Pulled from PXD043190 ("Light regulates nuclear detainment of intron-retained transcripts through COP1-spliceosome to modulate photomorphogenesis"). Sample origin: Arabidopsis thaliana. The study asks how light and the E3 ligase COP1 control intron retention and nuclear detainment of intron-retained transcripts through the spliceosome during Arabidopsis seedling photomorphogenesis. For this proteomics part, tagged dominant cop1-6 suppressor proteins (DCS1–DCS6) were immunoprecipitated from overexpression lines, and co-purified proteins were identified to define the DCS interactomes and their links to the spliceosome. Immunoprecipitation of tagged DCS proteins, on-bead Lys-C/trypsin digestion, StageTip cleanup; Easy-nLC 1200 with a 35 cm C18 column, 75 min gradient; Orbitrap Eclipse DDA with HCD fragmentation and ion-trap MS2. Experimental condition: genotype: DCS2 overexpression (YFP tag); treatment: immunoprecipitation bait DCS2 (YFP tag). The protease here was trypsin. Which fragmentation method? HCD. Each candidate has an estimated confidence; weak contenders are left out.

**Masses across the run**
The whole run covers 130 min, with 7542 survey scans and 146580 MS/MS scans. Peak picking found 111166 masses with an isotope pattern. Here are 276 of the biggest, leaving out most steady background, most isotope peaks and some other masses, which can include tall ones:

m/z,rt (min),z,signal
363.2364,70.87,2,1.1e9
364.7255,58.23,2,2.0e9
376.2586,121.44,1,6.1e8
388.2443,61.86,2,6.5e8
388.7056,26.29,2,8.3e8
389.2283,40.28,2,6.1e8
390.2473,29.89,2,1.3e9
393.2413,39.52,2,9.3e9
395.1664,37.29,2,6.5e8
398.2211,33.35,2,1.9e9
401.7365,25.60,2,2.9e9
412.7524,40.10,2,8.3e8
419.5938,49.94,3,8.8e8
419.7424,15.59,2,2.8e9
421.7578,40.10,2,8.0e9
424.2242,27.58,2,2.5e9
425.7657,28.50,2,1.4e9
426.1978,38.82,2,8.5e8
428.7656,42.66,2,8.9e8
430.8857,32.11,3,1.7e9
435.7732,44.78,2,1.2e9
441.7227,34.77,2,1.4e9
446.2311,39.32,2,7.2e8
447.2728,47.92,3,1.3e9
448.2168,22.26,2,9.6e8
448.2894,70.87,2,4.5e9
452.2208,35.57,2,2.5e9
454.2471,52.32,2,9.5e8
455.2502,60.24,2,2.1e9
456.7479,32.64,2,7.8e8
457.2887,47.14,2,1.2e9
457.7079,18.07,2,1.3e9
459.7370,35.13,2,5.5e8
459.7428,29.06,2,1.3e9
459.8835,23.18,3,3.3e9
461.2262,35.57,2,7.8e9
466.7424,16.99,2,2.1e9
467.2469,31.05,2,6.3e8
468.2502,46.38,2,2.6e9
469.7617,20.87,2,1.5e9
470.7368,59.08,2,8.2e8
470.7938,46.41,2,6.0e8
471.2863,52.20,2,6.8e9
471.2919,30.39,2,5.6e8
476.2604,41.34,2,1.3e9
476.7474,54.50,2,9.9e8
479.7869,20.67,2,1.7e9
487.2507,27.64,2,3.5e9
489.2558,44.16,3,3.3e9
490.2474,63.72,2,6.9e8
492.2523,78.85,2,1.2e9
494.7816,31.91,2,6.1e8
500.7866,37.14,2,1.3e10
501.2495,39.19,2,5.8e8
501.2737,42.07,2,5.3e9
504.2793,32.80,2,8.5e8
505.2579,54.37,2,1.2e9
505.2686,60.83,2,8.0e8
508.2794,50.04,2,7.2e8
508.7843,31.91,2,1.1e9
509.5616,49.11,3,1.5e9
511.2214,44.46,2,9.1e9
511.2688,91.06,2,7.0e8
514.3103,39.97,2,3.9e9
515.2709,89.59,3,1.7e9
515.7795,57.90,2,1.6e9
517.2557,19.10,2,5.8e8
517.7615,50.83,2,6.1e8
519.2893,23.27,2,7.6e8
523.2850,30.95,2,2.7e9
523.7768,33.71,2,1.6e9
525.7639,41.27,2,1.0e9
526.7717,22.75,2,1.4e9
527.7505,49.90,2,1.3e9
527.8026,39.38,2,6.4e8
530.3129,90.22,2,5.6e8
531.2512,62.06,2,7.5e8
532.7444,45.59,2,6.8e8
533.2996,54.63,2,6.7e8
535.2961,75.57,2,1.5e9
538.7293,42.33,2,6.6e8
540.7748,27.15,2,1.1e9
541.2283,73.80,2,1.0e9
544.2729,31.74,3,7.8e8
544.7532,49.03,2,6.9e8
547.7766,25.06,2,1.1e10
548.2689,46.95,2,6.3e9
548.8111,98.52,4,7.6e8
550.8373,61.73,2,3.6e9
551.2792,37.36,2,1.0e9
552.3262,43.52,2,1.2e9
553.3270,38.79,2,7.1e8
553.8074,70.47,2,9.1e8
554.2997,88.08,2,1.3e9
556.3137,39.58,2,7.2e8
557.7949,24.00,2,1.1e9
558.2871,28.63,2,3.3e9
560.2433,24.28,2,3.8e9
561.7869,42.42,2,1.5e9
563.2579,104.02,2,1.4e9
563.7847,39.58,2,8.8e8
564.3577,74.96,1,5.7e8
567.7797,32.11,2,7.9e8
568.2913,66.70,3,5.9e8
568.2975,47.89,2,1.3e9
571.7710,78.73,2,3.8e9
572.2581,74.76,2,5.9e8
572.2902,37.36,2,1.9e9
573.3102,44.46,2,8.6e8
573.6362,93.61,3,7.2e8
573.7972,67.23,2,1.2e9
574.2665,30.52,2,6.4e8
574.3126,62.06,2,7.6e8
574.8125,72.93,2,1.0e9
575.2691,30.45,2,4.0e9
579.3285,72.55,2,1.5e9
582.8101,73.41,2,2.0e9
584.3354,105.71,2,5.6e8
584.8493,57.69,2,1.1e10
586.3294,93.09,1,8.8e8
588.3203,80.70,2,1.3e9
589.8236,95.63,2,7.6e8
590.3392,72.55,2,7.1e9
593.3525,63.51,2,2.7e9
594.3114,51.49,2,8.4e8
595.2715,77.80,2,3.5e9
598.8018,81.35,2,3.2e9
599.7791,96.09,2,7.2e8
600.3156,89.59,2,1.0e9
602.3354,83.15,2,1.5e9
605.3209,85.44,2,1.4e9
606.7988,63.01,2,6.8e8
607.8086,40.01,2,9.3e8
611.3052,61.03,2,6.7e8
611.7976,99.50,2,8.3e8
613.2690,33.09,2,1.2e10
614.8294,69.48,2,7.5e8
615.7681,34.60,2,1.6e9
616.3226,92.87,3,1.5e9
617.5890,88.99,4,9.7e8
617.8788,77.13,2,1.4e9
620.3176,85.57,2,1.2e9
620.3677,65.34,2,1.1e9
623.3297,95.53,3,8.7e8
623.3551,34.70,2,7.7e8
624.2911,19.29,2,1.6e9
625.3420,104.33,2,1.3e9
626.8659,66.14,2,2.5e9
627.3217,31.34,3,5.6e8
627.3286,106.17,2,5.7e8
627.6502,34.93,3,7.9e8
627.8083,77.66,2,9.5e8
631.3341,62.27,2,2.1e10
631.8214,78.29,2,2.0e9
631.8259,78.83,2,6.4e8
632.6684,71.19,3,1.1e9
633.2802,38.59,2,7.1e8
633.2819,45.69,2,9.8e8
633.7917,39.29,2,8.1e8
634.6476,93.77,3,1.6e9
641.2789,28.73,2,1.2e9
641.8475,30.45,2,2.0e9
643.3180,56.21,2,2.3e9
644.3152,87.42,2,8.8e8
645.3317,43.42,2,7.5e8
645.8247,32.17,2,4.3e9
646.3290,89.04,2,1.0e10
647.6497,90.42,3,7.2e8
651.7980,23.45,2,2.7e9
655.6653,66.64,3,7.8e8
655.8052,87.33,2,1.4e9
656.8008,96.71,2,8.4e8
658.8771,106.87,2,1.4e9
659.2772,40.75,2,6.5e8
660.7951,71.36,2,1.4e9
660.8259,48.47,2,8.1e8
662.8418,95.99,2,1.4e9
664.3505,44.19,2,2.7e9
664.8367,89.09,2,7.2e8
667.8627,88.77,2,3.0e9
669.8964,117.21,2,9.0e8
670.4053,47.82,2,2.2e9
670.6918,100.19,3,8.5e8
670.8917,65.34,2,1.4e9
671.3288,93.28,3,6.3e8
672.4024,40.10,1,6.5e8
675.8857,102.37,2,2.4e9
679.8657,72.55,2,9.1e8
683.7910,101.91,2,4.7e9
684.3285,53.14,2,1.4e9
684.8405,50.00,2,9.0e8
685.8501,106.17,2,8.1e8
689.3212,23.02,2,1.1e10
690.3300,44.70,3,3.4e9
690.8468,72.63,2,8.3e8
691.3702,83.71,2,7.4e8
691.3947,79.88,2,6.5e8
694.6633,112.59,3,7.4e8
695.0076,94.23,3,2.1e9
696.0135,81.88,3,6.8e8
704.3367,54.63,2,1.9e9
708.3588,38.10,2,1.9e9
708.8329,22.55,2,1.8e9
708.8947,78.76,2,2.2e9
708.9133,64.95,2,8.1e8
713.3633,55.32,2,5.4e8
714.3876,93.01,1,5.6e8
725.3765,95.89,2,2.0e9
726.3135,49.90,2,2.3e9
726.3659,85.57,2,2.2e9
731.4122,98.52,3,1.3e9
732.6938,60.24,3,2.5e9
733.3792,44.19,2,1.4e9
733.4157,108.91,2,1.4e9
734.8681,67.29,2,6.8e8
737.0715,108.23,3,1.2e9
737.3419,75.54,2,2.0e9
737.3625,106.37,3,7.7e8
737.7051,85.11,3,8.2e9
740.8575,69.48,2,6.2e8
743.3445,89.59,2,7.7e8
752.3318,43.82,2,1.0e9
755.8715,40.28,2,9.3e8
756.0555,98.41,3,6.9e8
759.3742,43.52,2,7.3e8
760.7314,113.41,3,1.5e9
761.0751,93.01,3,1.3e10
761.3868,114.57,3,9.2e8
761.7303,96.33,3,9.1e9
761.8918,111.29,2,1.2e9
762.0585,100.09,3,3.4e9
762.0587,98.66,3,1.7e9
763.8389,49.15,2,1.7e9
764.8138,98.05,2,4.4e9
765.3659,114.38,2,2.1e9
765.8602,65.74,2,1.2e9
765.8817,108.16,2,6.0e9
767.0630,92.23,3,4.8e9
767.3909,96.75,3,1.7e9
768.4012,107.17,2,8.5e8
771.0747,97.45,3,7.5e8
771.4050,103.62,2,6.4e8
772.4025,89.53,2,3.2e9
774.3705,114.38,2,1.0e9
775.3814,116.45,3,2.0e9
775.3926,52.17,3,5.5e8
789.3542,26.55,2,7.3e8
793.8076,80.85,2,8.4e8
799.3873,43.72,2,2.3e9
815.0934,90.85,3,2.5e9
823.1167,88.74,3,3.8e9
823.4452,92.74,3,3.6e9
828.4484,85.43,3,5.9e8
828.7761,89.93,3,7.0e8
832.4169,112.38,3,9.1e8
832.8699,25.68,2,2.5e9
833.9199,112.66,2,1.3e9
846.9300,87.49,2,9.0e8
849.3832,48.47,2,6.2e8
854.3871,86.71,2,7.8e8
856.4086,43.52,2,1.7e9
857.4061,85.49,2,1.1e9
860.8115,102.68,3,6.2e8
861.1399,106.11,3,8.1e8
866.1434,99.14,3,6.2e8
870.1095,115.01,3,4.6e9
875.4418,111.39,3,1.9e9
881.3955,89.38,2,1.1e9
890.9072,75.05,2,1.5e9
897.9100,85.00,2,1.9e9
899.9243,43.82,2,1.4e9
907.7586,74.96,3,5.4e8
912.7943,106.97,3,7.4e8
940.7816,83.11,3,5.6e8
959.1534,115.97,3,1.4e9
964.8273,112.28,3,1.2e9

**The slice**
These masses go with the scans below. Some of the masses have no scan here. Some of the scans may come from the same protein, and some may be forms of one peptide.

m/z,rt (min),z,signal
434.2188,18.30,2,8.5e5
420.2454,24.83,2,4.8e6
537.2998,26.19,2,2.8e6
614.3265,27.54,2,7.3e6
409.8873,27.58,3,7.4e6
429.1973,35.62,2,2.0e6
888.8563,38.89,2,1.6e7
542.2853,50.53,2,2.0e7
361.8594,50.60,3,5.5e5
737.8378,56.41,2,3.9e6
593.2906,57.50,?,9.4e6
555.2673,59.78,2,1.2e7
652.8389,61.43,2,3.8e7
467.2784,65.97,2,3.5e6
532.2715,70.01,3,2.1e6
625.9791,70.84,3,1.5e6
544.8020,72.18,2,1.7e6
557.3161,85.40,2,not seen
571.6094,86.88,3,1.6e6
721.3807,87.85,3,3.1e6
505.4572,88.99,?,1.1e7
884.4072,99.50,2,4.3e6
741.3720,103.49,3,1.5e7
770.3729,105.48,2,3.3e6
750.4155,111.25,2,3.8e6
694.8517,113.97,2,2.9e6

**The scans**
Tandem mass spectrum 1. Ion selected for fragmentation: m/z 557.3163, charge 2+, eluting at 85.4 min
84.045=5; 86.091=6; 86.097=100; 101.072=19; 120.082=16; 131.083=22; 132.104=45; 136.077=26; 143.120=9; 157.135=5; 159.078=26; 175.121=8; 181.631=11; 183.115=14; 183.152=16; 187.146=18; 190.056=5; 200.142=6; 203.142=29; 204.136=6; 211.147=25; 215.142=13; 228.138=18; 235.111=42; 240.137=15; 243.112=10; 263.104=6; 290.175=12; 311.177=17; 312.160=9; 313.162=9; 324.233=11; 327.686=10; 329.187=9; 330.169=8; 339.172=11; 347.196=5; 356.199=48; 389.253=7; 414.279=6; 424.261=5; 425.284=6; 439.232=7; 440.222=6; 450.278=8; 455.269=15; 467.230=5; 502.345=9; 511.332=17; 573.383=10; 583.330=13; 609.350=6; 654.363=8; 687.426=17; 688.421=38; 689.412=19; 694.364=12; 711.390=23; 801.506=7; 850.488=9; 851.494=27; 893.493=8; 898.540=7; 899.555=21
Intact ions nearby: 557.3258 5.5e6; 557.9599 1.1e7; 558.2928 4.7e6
Sequences that fit:
1. LNQVQAGLSAL (99%)
Peak identities:
86.097 Imm-L/I
356.199 b3
132.104 y1
203.142 y2
711.390 b7
101.072 Imm-Q
228.138 b2
455.269 b4
583.330 b5
694.364 b7-NH3
290.175 y3
339.172 b3-NH3
329.187 internal AGLS
654.363 b6
893.493 b9-H2O
200.142 a2
84.045 Imm-Q-NH3

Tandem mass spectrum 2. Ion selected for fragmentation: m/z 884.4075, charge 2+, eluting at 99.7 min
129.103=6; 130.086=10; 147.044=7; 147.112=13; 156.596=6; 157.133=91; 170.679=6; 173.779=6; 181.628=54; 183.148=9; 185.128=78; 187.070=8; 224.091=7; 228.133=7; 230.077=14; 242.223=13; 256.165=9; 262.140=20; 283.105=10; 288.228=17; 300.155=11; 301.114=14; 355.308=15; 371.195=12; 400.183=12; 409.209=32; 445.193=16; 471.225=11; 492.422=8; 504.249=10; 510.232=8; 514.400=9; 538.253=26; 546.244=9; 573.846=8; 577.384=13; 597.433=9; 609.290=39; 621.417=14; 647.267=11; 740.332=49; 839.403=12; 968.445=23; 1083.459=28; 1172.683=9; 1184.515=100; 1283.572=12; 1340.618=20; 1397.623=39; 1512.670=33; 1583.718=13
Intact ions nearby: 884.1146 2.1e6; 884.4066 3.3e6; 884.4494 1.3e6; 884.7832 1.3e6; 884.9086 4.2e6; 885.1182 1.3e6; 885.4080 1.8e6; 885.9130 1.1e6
Sequences that fit:
1. ALADGGVTDEVMAEFDK (99%)
Peak identities:
1184.515 y10
157.133 a2
185.128 b2
740.332 y6
609.290 y5
1397.623 y13
1512.670 y14
409.209 y3
1083.459 y9
538.253 y4
968.445 y8
1340.618 y12
262.140 y2
445.193 internal VTDE
301.114 internal ADGG
230.077 internal DGG
147.112 y1
1583.718 y15
371.195 b4
839.403 y7
1283.572 y11
300.155 internal LAD
130.086 y1-NH3
256.165 b3
187.070 internal AD
129.103 y1-H2O

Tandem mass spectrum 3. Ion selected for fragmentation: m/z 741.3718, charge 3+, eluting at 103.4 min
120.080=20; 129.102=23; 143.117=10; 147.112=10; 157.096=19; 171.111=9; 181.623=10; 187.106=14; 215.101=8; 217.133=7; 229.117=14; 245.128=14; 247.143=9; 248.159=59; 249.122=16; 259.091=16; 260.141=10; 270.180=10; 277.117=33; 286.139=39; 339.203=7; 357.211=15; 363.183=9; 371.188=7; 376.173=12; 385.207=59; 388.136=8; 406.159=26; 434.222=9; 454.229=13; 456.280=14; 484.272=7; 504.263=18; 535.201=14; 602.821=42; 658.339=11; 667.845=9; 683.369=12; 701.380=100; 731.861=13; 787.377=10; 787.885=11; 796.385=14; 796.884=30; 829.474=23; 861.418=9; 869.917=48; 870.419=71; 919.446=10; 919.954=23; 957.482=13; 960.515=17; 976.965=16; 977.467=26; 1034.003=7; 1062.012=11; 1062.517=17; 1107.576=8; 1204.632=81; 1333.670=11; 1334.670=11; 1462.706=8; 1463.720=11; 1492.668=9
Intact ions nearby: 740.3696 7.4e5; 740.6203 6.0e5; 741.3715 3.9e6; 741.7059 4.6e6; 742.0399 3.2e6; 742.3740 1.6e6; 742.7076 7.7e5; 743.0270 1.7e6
Sequences that fit:
1. VGLDVFEEEPFMKPGLADTK (99%)
Peak identities:
701.380 y7
1204.632 y11
870.419 y15²⁺ isotope
248.159 y2
385.207 b4
869.917 y15²⁺
602.821 y11²⁺
286.139 internal GLD
277.117 internal FE
977.467 y17²⁺ isotope
406.159 internal FEE
129.102 a2
829.474 y8
120.080 Imm-F
157.096 b2
504.263 internal PFMK
1062.517 y19²⁺ isotope
960.515 y9
259.091 internal EE
249.122 internal FE-CO
976.965 y17²⁺
357.211 a4
456.280 a5
187.106 internal DV-CO
245.128 internal PF
535.201 internal FEEE
796.385 y14²⁺
229.117 internal LD
454.229 internal PGLAD
731.861 y13²⁺
683.369 y7-H2O
1334.670 y12 isotope
1463.720 y13 isotope
787.885 y14-H2O²⁺ isotope
658.339 y12-H2O²⁺
1333.670 y12
1062.012 y19²⁺
260.141 internal MK
143.117 internal GL-CO
147.112 y1
270.180 b3
919.446 y16²⁺
787.377 y14-H2O²⁺
247.143 internal VF
363.183 y3
171.111 internal GL
434.222 y4
1107.576 y10
388.136 internal EEE
215.101 internal DV
1462.706 y13
484.272 b5
217.133 internal PF-CO
339.203 internal PGLA

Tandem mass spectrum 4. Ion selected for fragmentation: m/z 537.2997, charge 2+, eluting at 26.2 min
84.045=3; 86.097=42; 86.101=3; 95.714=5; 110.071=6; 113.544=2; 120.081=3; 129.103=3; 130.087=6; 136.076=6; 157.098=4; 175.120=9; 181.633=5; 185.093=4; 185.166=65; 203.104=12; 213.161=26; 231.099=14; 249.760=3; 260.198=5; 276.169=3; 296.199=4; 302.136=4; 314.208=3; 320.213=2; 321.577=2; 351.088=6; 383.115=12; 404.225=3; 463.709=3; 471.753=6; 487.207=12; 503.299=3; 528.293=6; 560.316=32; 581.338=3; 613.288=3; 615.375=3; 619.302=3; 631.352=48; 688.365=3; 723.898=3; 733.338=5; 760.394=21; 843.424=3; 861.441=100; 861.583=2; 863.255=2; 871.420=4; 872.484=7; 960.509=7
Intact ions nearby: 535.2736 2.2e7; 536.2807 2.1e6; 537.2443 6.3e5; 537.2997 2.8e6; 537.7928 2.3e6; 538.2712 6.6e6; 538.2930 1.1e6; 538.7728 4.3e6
Sequences that fit:
1. IVTEAGVQTR (99%)
Peak identities:
861.441 y8
185.166 a2
631.352 y6
86.097 Imm-L/I
560.316 y5
213.161 b2
760.394 y7
231.099 internal TE
203.104 internal TE-CO
175.120 y1
960.509 y9
528.293 prec-H2O²⁺
471.753 y9-H2O²⁺
302.136 internal TEA
157.098 internal GV
296.199 b3-H2O
129.103 internal GV-CO
314.208 b3
404.225 y3
503.299 y4
843.424 y8-H2O
84.045 Imm-E-H2O
276.169 y2

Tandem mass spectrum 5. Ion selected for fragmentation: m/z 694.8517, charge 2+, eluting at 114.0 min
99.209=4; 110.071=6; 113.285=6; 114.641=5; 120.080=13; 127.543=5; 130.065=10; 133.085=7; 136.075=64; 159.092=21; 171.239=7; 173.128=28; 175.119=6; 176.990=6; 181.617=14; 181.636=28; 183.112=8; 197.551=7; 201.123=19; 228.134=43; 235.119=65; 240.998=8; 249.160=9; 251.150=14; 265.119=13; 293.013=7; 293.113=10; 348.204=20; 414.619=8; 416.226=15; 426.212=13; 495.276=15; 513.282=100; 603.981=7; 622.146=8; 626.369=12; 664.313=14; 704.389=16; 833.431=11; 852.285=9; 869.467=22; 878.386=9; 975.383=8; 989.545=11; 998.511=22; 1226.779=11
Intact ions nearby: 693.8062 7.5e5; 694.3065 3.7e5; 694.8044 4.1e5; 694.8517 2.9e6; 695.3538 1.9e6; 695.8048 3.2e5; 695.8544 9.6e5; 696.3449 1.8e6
Sequences that fit:
1. GGLYEGWLPHLF (99%)
Peak identities:
513.282 y4
235.119 internal PH
136.075 Imm-Y
228.134 b3
869.467 y7
998.511 y8
159.092 Imm-W
348.204 internal LPH
416.226 y3
251.150 internal HL
120.080 Imm-F
265.119 internal YE-CO
626.369 y5
293.113 internal YE
110.071 Imm-H

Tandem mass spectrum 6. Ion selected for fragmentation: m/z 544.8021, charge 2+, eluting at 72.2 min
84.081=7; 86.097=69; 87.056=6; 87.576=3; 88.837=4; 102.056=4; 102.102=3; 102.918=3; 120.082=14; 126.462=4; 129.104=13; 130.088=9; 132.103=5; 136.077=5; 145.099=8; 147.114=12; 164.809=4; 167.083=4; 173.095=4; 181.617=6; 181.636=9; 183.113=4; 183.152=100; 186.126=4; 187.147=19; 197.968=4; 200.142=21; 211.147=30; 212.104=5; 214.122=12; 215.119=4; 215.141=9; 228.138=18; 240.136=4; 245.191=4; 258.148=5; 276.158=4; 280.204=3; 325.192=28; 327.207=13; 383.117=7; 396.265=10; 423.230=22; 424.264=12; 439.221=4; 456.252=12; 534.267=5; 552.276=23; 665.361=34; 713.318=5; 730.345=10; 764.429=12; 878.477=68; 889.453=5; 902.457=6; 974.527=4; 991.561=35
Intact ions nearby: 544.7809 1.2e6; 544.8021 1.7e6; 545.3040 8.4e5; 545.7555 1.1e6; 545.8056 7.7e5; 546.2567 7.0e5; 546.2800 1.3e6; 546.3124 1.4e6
Sequences that fit:
1. PLNVIEFEK (99%)
Peak identities:
183.152 a2
86.097 Imm-L/I
878.477 y7
991.561 y8
665.361 y5
211.147 b2
325.192 b3
552.276 y4
423.230 y3
200.142 internal LN-CO
228.138 internal LN
120.082 Imm-F
327.207 internal LNV
129.104 y1-H2O
424.264 b4
456.252 internal NVIE
764.429 y6
147.114 y1
214.122 internal NV
396.265 a4
130.088 y1-NH3
84.081 Imm-K-NH3
87.056 Imm-N
534.267 y4-H2O
258.148 y2-H2O
186.126 internal NV-CO
276.158 y2
974.527 y8-NH3
102.056 Imm-E

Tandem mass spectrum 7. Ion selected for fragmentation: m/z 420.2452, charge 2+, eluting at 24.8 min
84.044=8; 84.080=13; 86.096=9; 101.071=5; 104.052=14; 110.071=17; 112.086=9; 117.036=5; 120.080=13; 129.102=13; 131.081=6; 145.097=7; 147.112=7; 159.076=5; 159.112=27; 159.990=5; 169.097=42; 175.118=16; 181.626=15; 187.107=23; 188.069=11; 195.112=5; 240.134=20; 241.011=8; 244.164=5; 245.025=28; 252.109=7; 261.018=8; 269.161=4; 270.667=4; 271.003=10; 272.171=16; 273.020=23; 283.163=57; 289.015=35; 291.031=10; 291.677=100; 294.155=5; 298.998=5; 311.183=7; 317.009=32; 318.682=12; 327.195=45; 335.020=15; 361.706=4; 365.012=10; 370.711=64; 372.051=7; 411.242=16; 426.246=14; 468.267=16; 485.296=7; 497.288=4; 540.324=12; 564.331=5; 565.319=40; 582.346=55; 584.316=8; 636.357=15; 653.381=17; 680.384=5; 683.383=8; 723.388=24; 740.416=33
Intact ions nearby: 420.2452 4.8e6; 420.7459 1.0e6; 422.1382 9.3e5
Sequences that fit:
1. VSAPGRPR (99%)
Peak identities:
291.677 y5²⁺
370.711 y7²⁺
283.163 y5-NH3²⁺
582.346 y5
327.195 y6²⁺
169.097 b2-H2O
565.319 y5-NH3
740.416 y7
159.112 a2
723.388 y7-NH3
187.107 b2
240.134 b3-H2O
653.381 y6
468.267 y4-NH3
272.171 y2
411.242 prec-H2O²⁺
175.118 y1
636.357 y6-NH3
318.682 y6-NH3²⁺
112.086 Imm-R-NH3
485.296 y4
311.183 internal PGR
131.081 internal SA-CO
159.076 internal SA
361.706 y7-H2O²⁺

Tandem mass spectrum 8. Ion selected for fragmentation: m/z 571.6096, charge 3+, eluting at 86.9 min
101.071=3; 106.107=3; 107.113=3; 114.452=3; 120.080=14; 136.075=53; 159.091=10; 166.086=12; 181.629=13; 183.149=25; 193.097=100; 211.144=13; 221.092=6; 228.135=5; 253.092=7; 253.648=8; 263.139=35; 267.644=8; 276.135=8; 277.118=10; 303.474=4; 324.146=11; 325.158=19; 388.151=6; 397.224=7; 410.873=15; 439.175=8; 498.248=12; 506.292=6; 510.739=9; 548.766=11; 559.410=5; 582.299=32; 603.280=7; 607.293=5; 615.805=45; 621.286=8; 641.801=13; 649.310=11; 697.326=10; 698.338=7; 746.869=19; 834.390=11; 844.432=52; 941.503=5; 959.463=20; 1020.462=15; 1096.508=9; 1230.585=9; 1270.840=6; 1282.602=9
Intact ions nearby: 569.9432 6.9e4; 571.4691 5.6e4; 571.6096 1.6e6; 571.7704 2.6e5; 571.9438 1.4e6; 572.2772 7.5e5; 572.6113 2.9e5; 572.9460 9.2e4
Sequences that fit:
1. GYPIWHDPNRVDPF (99%)
Peak identities:
193.097 a2
136.075 Imm-Y
844.432 y7
263.139 y2
582.299 internal PNRVD
183.149 internal PI-CO
959.463 y8
746.869 y12²⁺
120.080 Imm-F
211.144 internal PI
641.801 y10²⁺
166.086 y1
498.248 y12³⁺
649.310 internal PIWHD
324.146 internal WH
548.766 y9²⁺
159.091 Imm-W
1096.508 y9
1282.602 y10
439.175 internal WHD
253.092 internal HD
698.338 y11²⁺
397.224 internal PIW
221.092 b2

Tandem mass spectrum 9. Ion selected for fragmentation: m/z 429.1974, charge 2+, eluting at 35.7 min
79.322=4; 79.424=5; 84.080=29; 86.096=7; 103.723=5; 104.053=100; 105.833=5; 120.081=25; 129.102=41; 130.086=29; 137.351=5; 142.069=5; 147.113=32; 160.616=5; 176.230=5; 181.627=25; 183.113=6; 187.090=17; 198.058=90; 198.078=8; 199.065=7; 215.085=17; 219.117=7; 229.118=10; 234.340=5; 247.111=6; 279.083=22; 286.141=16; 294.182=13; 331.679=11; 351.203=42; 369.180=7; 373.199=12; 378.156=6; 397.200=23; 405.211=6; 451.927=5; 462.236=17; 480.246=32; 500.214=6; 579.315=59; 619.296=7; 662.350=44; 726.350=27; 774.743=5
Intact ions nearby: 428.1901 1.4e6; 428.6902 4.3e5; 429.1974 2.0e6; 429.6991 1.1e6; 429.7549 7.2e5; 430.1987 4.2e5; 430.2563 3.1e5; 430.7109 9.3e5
Sequences that fit:
1. MM[Oxidation]VEGFK (90%)
2. M[Oxidation]MVEGFK (10%)
Peak identities, assuming the first:
104.053 Imm-M
579.315 y5
662.350 y6-CH4SO
351.203 y3
129.102 y1-H2O
480.246 y4
147.113 y1
130.086 y1-NH3
84.080 Imm-K-NH3
726.350 y6
120.081 Imm-F
397.200 prec-CH4SO²⁺
279.083 b2
462.236 y4-H2O
215.085 b2-CH4SO
286.141 internal VEG
294.182 y2
229.118 internal VE
219.117 internal M[Oxidation]V-CO
500.214 b5-CH4SO
378.156 b3
247.111 internal M[Oxidation]V

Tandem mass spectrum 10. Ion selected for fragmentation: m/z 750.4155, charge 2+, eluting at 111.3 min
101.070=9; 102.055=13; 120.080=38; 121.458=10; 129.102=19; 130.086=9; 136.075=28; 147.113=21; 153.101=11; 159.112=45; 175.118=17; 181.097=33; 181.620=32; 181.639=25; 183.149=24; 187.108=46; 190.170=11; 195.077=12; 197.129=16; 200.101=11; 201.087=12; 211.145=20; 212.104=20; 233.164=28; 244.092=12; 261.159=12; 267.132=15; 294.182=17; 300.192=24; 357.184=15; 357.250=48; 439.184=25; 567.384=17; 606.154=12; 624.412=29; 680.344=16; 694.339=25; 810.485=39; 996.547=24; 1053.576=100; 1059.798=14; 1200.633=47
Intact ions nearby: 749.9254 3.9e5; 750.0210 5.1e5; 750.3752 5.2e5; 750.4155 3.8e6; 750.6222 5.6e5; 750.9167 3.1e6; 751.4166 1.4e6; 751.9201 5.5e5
Sequences that fit:
1. SVLFGADWGPLPLK (99%)
Peak identities:
1053.576 y10
357.250 y3
1200.633 y11
187.108 b2
159.112 a2
810.485 y7
120.080 Imm-F
624.412 y6
233.164 internal LF-CO
183.149 internal PL-CO
300.192 b3
996.547 y9
147.113 y1
211.145 internal PL
129.102 y1-H2O
567.384 y5
244.092 internal GAD
261.159 internal LF
130.086 y1-NH3

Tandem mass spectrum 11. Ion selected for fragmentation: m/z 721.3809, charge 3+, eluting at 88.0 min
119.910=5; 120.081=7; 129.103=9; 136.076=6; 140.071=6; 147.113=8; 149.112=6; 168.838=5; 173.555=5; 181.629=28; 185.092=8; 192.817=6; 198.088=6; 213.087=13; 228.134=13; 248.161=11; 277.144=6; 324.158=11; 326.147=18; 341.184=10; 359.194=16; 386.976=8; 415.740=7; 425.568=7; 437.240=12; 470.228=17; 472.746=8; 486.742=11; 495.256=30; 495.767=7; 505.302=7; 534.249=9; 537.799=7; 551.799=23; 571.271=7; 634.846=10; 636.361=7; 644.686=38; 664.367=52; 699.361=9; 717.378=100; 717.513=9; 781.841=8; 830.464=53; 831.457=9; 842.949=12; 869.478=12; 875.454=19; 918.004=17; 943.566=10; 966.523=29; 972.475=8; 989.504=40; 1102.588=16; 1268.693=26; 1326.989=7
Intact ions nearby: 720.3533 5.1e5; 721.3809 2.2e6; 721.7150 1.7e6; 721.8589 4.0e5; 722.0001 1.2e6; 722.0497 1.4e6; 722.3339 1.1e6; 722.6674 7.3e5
Sequences that fit:
1. ETPPELNLPNNILPDKETK (99%)
Peak identities:
717.378 y6
830.464 y7
664.367 internal PPELNL
644.686 y17³⁺
966.523 y17²⁺
1268.693 y11
326.147 internal PNN
918.004 y16²⁺
470.228 internal PDKE
359.194 y6²⁺
213.087 b2-H2O
869.478 y15²⁺
437.240 internal PPEL
324.158 internal PPE
248.161 y2
341.184 internal PDK
634.846 y11²⁺
129.103 y1-H2O
699.361 y6-H2O
147.113 y1
415.740 y7²⁺
505.302 y4
571.271 internal PDKET

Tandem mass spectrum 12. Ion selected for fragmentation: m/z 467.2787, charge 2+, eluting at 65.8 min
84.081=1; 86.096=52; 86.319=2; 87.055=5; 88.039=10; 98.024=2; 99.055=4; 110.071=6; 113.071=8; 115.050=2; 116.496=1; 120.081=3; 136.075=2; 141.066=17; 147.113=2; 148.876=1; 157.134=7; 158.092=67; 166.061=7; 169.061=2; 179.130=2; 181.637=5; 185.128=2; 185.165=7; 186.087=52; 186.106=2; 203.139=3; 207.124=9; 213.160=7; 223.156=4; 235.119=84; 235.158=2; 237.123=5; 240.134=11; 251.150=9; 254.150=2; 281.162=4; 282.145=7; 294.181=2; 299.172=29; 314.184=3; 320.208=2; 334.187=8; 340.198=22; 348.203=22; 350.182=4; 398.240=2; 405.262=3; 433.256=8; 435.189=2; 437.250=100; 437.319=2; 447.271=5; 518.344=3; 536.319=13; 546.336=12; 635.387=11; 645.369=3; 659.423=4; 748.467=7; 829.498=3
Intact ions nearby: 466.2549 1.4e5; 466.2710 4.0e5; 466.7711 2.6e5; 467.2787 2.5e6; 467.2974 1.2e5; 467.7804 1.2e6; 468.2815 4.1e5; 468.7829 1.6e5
Sequences that fit:
1. NAIVVPHIA (99%)
Peak identities:
437.250 y4
235.119 internal PH
158.092 a2
86.096 Imm-L/I
186.087 b2
299.172 b3
348.203 internal PHI
340.198 y3
536.319 y5
635.387 y6
251.150 internal HI
207.124 internal PH-CO
433.256 internal VVPH
334.187 internal VPH
213.160 internal IV
185.165 internal IV-CO
282.145 b3-NH3
748.467 y7
110.071 Imm-H
447.271 internal VPHI
87.055 a1
223.156 internal HI-CO
281.162 b3-H2O
203.139 y2
398.240 b4
185.128 y2-H2O
169.061 b2-NH3

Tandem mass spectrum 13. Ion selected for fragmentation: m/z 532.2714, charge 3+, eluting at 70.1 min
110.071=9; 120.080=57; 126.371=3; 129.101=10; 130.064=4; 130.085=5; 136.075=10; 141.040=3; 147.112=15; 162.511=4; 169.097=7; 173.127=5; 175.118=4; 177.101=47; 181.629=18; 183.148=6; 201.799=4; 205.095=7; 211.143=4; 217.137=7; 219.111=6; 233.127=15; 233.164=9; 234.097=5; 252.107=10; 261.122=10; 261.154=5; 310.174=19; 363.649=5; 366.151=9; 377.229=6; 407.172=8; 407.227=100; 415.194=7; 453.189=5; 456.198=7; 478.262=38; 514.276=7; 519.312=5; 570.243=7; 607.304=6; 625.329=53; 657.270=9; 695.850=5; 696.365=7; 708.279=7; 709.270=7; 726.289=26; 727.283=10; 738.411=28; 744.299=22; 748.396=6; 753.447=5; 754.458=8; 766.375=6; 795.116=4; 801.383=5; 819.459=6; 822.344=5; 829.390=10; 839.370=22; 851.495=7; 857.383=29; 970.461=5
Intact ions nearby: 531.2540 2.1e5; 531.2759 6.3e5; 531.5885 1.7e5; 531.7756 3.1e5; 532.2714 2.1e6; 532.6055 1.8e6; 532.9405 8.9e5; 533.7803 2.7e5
Sequences that fit:
1. GFGGHNSSIIFAPYK (99%)
Peak identities:
407.227 y3
120.080 Imm-F
625.329 y5
177.101 a2
478.262 y4
857.383 b9
738.411 y6
726.289 b8-H2O
744.299 b8
839.370 b9-H2O
310.174 y2
147.112 y1
233.127 internal PY-CO
252.107 internal HN
129.101 y1-H2O
261.122 internal PY
829.390 a9
136.075 Imm-Y
657.270 b7
110.071 Imm-H
366.151 internal GGHN
851.495 y7
456.198 b5
169.097 internal AP
205.095 b2
219.111 internal FA
363.649 b8-H2O²⁺
970.461 b10
695.850 y13²⁺
130.085 y1-NH3

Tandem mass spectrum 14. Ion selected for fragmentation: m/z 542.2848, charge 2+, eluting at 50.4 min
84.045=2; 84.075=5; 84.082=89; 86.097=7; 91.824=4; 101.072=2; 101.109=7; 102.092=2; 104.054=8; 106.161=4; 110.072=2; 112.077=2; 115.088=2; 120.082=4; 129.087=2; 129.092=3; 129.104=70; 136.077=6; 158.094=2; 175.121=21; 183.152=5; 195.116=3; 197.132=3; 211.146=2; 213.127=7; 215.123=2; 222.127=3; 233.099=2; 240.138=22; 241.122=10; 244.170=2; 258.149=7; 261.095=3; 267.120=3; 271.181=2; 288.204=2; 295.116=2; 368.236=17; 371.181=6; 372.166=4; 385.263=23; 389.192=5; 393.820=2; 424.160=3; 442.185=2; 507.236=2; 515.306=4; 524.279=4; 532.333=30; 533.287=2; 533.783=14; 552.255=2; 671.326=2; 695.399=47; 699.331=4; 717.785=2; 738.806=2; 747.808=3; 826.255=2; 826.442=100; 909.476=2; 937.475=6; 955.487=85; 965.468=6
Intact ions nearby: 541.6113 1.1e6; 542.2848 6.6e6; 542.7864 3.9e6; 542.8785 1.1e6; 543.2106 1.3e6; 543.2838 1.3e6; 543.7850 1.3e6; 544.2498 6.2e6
Sequences that fit:
1. KEMYFPIR (99%)
Peak identities:
826.442 y6
84.082 Imm-K-NH3
955.487 y7
695.399 y5
532.333 y4
385.263 y3
240.138 b2-H2O
175.121 y1
368.236 y3-NH3
533.783 prec-NH3²⁺
241.122 b2-NH3
104.054 Imm-M
101.109 a1
258.149 b2
86.097 Imm-L/I
371.181 b3-H2O
136.077 Imm-Y
937.475 y7-H2O
183.152 internal PI-CO
389.192 b3
515.306 y4-NH3
699.331 b5
372.166 b3-NH3
120.082 Imm-F
267.120 internal MY-CO
261.095 internal EM
424.160 internal EMY
295.116 internal MY
211.146 internal PI
442.185 internal MYF
233.099 internal EM-CO
533.287 prec-H2O²⁺
909.476 b7
552.255 b4
158.094 y1-NH3
288.204 y2
271.181 y2-NH3
84.045 Imm-E-H2O

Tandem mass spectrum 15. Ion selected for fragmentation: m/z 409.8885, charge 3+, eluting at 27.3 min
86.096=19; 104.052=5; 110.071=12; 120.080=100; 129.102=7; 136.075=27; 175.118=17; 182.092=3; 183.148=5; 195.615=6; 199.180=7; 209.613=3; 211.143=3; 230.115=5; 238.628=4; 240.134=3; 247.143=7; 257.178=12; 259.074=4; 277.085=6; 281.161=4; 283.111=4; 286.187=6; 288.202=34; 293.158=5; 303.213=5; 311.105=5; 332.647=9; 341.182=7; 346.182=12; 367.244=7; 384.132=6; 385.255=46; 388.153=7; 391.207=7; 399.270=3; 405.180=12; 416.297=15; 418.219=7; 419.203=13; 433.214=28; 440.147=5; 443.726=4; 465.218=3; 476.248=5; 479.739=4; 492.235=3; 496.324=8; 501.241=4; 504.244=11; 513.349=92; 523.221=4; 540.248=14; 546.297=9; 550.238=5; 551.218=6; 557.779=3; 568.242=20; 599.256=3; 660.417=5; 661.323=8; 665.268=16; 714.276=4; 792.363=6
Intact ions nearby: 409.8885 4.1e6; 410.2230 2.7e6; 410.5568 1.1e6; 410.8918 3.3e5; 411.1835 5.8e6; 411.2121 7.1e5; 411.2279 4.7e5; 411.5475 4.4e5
Sequences that fit:
1. KEM[Oxidation]YFPIRK (99%)
Peak identities:
120.080 Imm-F
513.349 y4
136.075 Imm-Y
568.242 b4
86.096 Imm-L/I
416.297 y3
540.248 a4
257.178 y4²⁺
405.180 b3
504.244 b4-CH4SO
496.324 y4-NH3
367.244 internal PIR
341.182 b3-CH4SO
388.153 b3-NH3
129.102 y1-H2O
277.085 internal EM[Oxidation]
551.218 b4-NH3
286.187 y2-NH3
303.213 y2
183.148 internal PI-CO
104.052 Imm-M
660.417 y5
440.147 internal EM[Oxidation]Y
311.105 internal M[Oxidation]Y
283.111 internal M[Oxidation]Y-CO
259.074 internal EM[Oxidation]-H2O
240.134 b2-H2O
399.270 y3-NH3
211.143 internal PI

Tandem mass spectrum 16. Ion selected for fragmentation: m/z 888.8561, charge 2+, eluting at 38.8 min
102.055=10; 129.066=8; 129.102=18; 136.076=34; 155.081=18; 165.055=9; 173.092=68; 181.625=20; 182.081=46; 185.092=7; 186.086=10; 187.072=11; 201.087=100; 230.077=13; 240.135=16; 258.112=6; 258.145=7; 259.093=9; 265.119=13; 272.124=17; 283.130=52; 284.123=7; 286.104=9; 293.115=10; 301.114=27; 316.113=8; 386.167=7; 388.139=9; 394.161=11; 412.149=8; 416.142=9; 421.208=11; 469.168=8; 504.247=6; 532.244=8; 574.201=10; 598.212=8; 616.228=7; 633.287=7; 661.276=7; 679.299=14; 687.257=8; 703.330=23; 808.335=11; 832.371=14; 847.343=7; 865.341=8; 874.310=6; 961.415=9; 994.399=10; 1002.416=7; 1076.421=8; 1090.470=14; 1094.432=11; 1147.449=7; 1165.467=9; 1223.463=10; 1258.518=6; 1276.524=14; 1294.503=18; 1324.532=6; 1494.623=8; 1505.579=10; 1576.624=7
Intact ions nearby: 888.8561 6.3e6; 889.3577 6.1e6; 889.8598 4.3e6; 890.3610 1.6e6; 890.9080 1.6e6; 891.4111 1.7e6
Sequences that fit:
1. AEAGGDGEEEEKYETY (99%)
Peak identities:
201.087 b2
173.092 a2
283.130 y2
182.081 y1
136.076 Imm-Y
301.114 internal AGGD
703.330 y5
272.124 b3
240.135 internal EK-H2O
1276.524 y10
832.371 y6
230.077 internal GGD
265.119 y2-H2O
421.208 internal EKY
187.072 internal GE
394.161 y3-H2O
293.115 internal YE
186.086 internal AGG
1505.579 y13
102.055 Imm-E
961.415 y7
259.093 internal EE
129.066 internal AG
316.113 internal GEE
687.257 b8
258.145 internal EK
386.167 b5
1576.624 y14
1258.518 y10-H2O

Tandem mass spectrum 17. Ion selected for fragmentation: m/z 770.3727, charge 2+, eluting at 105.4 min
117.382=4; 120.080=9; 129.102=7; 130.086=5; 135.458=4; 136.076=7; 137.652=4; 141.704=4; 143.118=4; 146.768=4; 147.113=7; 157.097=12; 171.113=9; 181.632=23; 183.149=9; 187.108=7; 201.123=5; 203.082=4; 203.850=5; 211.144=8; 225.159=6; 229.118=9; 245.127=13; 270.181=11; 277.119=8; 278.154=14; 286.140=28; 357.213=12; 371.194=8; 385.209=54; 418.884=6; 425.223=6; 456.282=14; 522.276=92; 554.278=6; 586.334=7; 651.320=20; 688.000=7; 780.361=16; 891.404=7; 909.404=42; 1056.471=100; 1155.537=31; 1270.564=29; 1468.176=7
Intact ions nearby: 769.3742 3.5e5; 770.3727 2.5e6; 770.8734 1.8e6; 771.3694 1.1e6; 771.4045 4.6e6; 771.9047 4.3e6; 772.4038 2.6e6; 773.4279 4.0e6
Against scan 3, the neutral mass is about 682.36 Da lighter. Recurring here: that scan's b2, b3, b4 and y1. Moved by the same mass: that scan's y9 to 278.154 (y2 here), y10 to 425.223 (y3 here), y11 to 522.276 (y4 here), y12 to 651.320 (y5 here), y13 to 780.361 (y6 here).
Sequences that fit:
1. VGLDVFEEEPFMK (99%)
Peak identities:
1056.471 y8
522.276 y4
385.209 b4
909.404 y7
1155.537 y9
1270.564 y10
286.140 internal GLD
651.320 y5
780.361 y6
278.154 y2
245.127 internal PF
157.097 b2
357.213 a4
270.181 b3
171.113 internal GL
120.080 Imm-F
229.118 internal LD
277.119 internal FE
147.113 y1
129.102 a2
425.223 y3
201.123 internal LD-CO
130.086 y1-NH3
143.118 internal GL-CO

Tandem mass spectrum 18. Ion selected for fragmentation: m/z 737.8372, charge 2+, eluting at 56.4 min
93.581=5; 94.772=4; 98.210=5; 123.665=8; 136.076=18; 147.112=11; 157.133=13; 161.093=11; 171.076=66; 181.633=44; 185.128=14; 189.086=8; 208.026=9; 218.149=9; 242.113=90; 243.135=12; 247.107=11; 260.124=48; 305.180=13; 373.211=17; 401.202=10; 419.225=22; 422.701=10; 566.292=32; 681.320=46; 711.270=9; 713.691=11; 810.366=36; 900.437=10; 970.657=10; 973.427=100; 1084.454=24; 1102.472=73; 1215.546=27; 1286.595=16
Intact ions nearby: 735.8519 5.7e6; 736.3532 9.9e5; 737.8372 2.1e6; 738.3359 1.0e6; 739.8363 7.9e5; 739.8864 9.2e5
Sequences that fit:
1. TSALEYEDFNSAK (99%)
Peak identities:
973.427 y8
242.113 b3-H2O
1102.472 y9
171.076 b2-H2O
260.124 b3
681.320 y6
810.366 y7
566.292 y5
1215.546 y10
1084.454 y9-H2O
419.225 y4
136.076 Imm-Y
373.211 b4
1286.595 y11
185.128 internal AL
305.180 y3
157.133 internal AL-CO
243.135 internal LE
161.093 a2
147.112 y1
401.202 internal SALE
218.149 y2
189.086 b2

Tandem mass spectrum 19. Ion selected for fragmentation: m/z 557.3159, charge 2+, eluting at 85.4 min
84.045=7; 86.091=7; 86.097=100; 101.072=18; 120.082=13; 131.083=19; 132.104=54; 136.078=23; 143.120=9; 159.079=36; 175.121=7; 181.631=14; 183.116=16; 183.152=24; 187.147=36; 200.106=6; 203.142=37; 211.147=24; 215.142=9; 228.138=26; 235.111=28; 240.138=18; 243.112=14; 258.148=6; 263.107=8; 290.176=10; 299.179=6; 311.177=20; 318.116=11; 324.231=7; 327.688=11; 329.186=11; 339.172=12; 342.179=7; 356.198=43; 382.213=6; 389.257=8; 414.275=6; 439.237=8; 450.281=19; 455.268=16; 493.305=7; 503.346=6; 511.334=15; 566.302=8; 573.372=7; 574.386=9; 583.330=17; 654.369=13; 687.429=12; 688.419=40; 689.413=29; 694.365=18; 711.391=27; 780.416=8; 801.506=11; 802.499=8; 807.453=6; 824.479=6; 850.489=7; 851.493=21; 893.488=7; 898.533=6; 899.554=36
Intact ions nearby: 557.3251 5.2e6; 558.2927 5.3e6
Same precursor as scan 1 and at about the same time. The peaks in common include scan 1's b3, b4, b5, b6, b7, y1, y2 and y3.
Sequences that fit:
1. LNQVQAGLSAL (99%)
Peak identities:
86.097 Imm-L/I
132.104 y1
356.198 b3
203.142 y2
711.391 b7
228.138 b2
240.138 internal GLS-H2O
694.365 b7-NH3
101.072 Imm-Q
583.330 b5
455.268 b4
654.369 b6
339.172 b3-NH3
329.186 internal AGLS
290.176 y3
566.302 b5-NH3
84.045 Imm-Q-NH3
824.479 b8
258.148 internal GLS
807.453 b8-NH3

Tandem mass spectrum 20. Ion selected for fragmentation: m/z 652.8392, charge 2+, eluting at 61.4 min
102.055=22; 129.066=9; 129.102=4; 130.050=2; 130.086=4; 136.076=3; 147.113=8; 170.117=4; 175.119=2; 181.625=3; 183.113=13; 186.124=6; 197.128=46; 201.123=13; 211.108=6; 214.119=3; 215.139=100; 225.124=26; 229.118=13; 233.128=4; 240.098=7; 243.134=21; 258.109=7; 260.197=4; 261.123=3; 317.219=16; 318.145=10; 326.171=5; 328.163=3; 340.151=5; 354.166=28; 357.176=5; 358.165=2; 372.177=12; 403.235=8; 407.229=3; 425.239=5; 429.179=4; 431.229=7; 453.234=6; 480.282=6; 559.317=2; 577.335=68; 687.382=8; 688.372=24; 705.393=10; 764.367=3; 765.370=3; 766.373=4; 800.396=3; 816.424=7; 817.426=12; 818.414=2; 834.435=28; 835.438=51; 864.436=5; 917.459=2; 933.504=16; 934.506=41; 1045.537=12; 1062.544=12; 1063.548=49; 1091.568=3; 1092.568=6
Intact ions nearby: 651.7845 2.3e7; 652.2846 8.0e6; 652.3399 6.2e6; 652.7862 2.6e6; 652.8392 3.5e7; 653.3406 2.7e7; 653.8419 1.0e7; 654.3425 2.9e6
Sequences that fit:
1. EIEVEQPYGLK (99%)
Peak identities:
215.139 a2
577.335 y5
354.166 b3-H2O
834.435 y7
225.124 b2-H2O
688.372 y6-NH3
102.055 a1
243.134 b2
317.219 y3
933.504 y8
201.123 internal EV-CO
229.118 internal EV
1062.544 y9
372.177 b3
705.393 y6
318.145 internal PYG
147.113 y1
258.109 internal EQ
816.424 y7-H2O
431.229 internal PYGL
240.098 internal EQ-H2O
453.234 b4-H2O
211.108 internal EV-H2O
480.282 y4
357.176 internal VEQ
130.086 y1-NH3
233.128 internal PY-CO
260.197 y2
129.102 y1-H2O
261.123 internal PY
136.076 Imm-Y

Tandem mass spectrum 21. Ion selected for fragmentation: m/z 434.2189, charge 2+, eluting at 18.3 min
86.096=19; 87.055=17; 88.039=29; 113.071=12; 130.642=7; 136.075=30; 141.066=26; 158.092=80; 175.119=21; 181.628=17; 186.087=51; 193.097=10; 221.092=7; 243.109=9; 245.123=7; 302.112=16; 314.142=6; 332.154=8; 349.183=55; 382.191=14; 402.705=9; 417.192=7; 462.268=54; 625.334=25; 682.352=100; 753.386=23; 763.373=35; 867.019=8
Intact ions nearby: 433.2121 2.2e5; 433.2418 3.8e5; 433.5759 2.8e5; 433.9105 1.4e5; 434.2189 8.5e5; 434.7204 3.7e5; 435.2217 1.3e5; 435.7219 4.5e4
Sequences that fit:
1. NAGYISSR (99%)
Peak identities:
682.352 y6
158.092 a2
349.183 y3
462.268 y4
186.087 b2
136.075 Imm-Y
625.334 y5
753.386 y7
175.119 y1
86.096 Imm-L/I
87.055 a1
193.097 internal GY-CO
243.109 b3
332.154 y3-NH3
221.092 internal GY
245.123 y2-NH3

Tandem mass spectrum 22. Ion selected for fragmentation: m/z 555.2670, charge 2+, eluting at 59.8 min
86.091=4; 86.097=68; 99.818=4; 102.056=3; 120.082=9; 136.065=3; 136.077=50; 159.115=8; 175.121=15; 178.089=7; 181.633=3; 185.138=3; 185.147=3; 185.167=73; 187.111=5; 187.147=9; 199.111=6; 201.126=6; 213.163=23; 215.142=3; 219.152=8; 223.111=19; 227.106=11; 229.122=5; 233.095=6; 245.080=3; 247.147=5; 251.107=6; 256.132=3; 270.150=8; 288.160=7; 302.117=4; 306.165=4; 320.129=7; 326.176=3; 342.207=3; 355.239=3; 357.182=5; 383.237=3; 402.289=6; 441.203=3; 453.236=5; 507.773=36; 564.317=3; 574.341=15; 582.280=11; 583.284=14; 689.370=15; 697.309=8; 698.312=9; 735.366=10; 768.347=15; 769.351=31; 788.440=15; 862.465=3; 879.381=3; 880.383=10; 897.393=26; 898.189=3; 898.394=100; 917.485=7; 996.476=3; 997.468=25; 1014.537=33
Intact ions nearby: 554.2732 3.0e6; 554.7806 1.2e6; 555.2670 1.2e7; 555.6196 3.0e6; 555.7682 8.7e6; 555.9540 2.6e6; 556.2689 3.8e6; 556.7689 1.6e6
Sequences that fit:
1. IVEADEFMR (99%)
Peak identities:
185.167 a2
86.097 Imm-L/I
897.393 y7
213.163 b2
768.347 y6
175.121 y1
582.280 y4
120.082 Imm-F
697.309 y5
453.236 y3
306.165 y2
879.381 y7-H2O
342.207 b3
102.056 Imm-E
Probably co-isolated: YSSVTLPEVDGDVKR, 3+, precursor 555.62. Ions: b2 251.107, y3 402.289, y5 574.341, y6 689.370, y7 788.440, y8 917.485, y9 1014.537

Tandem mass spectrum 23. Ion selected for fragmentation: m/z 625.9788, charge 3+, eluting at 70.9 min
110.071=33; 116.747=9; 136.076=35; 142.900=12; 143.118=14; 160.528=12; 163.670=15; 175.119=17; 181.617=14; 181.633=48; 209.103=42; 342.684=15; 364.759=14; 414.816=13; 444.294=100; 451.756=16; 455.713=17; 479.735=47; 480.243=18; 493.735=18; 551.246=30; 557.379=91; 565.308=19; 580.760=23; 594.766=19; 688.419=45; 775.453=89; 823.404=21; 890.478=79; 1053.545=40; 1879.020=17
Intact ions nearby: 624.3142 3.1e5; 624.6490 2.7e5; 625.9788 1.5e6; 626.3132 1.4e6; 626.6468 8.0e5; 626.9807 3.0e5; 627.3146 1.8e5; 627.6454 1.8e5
Sequences that fit:
1. HALKDEEYDSMLGIVR (99%)
Peak identities:
444.294 y4
557.379 y5
775.453 y7
890.478 y8
688.419 y6
209.103 b2
1053.545 y9
136.076 Imm-Y
110.071 Imm-H
551.246 b9²⁺
823.404 b7
594.766 b10²⁺
565.308 b5
493.735 b8²⁺
175.119 y1

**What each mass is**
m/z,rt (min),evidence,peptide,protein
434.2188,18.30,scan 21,NAGYISSR,MET1
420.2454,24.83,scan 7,VSAPGRPR,FKBP16-3
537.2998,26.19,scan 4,IVTEAGVQTR,RBL15
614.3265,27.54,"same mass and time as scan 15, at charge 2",KEM[Oxidation]YFPIRK,RPL35A (or a close relative)
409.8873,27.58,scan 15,KEM[Oxidation]YFPIRK,RPL35A (or a close relative)
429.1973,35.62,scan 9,MM[Oxidation]VEGFK (site uncertain),HPR
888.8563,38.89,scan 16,AEAGGDGEEEEKYETY,MET1
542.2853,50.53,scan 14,KEMYFPIR,RPL35A (or a close relative)
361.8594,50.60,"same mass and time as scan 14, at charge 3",KEMYFPIR,RPL35A (or a close relative)
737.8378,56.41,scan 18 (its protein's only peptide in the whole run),TSALEYEDFNSAK,Translation initiation factor eIF2B subunit alpha (A0A1P8AVS2) (rests on one peptide)
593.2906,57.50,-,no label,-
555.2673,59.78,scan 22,IVEADEFMR,HPR
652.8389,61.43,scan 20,EIEVEQPYGLK,MET1
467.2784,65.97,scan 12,NAIVVPHIA,HPR
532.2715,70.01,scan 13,GFGGHNSSIIFAPYK,KAS2
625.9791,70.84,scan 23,HALKDEEYDSMLGIVR,GAMMACA1
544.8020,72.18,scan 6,PLNVIEFEK,GAMMACA1
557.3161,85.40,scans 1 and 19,LNQVQAGLSAL,MET1
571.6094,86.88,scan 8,GYPIWHDPNRVDPF,HPR
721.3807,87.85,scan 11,ETPPELNLPNNILPDKETK,GAMMACA1
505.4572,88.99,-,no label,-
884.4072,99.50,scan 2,ALADGGVTDEVMAEFDK,KAS2
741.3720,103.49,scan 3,VGLDVFEEEPFMKPGLADTK,HPR
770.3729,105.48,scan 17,VGLDVFEEEPFMK,HPR
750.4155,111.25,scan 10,SVLFGADWGPLPLK,PHOS32
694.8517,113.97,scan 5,GGLYEGWLPHLF,HPR

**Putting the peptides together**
- Scans 1, 16, 19, 20 and 21: 4 peptides of Protein MET1, chloroplastic (MET1, Q94BS2). These scans cover residues 74-100, 191-198 and 267-277 of its 335 residues.
- Scans 2 and 13: 2 peptides of 3-oxoacyl-[acyl-carrier-protein] synthase II, chloroplastic (KAS2, Q9C9P4). These scans cover residues 211-227 and 527-541 of its 541 residues.
- Scans 3, 5, 8, 9, 12, 17 and 22: 7 peptides of Glycerate dehydrogenase HPR, peroxisomal (HPR, Q9C9W5). These scans cover residues 138-158, 183-189, 294-322 and 346-359 of its 386 residues.
- Scans 6, 11 and 23: 3 peptides of Gamma carbonic anhydrase 1, mitochondrial (GAMMACA1, Q9FWR5). These scans cover residues 221-229 and 235-269 of its 275 residues.
- Scans 14 and 15: 2 peptides of Large ribosomal subunit protein uL29z (RPL35A, Q9SF53). These scans cover residues 110-118 of its 123 residues. Each could also come from a close relative.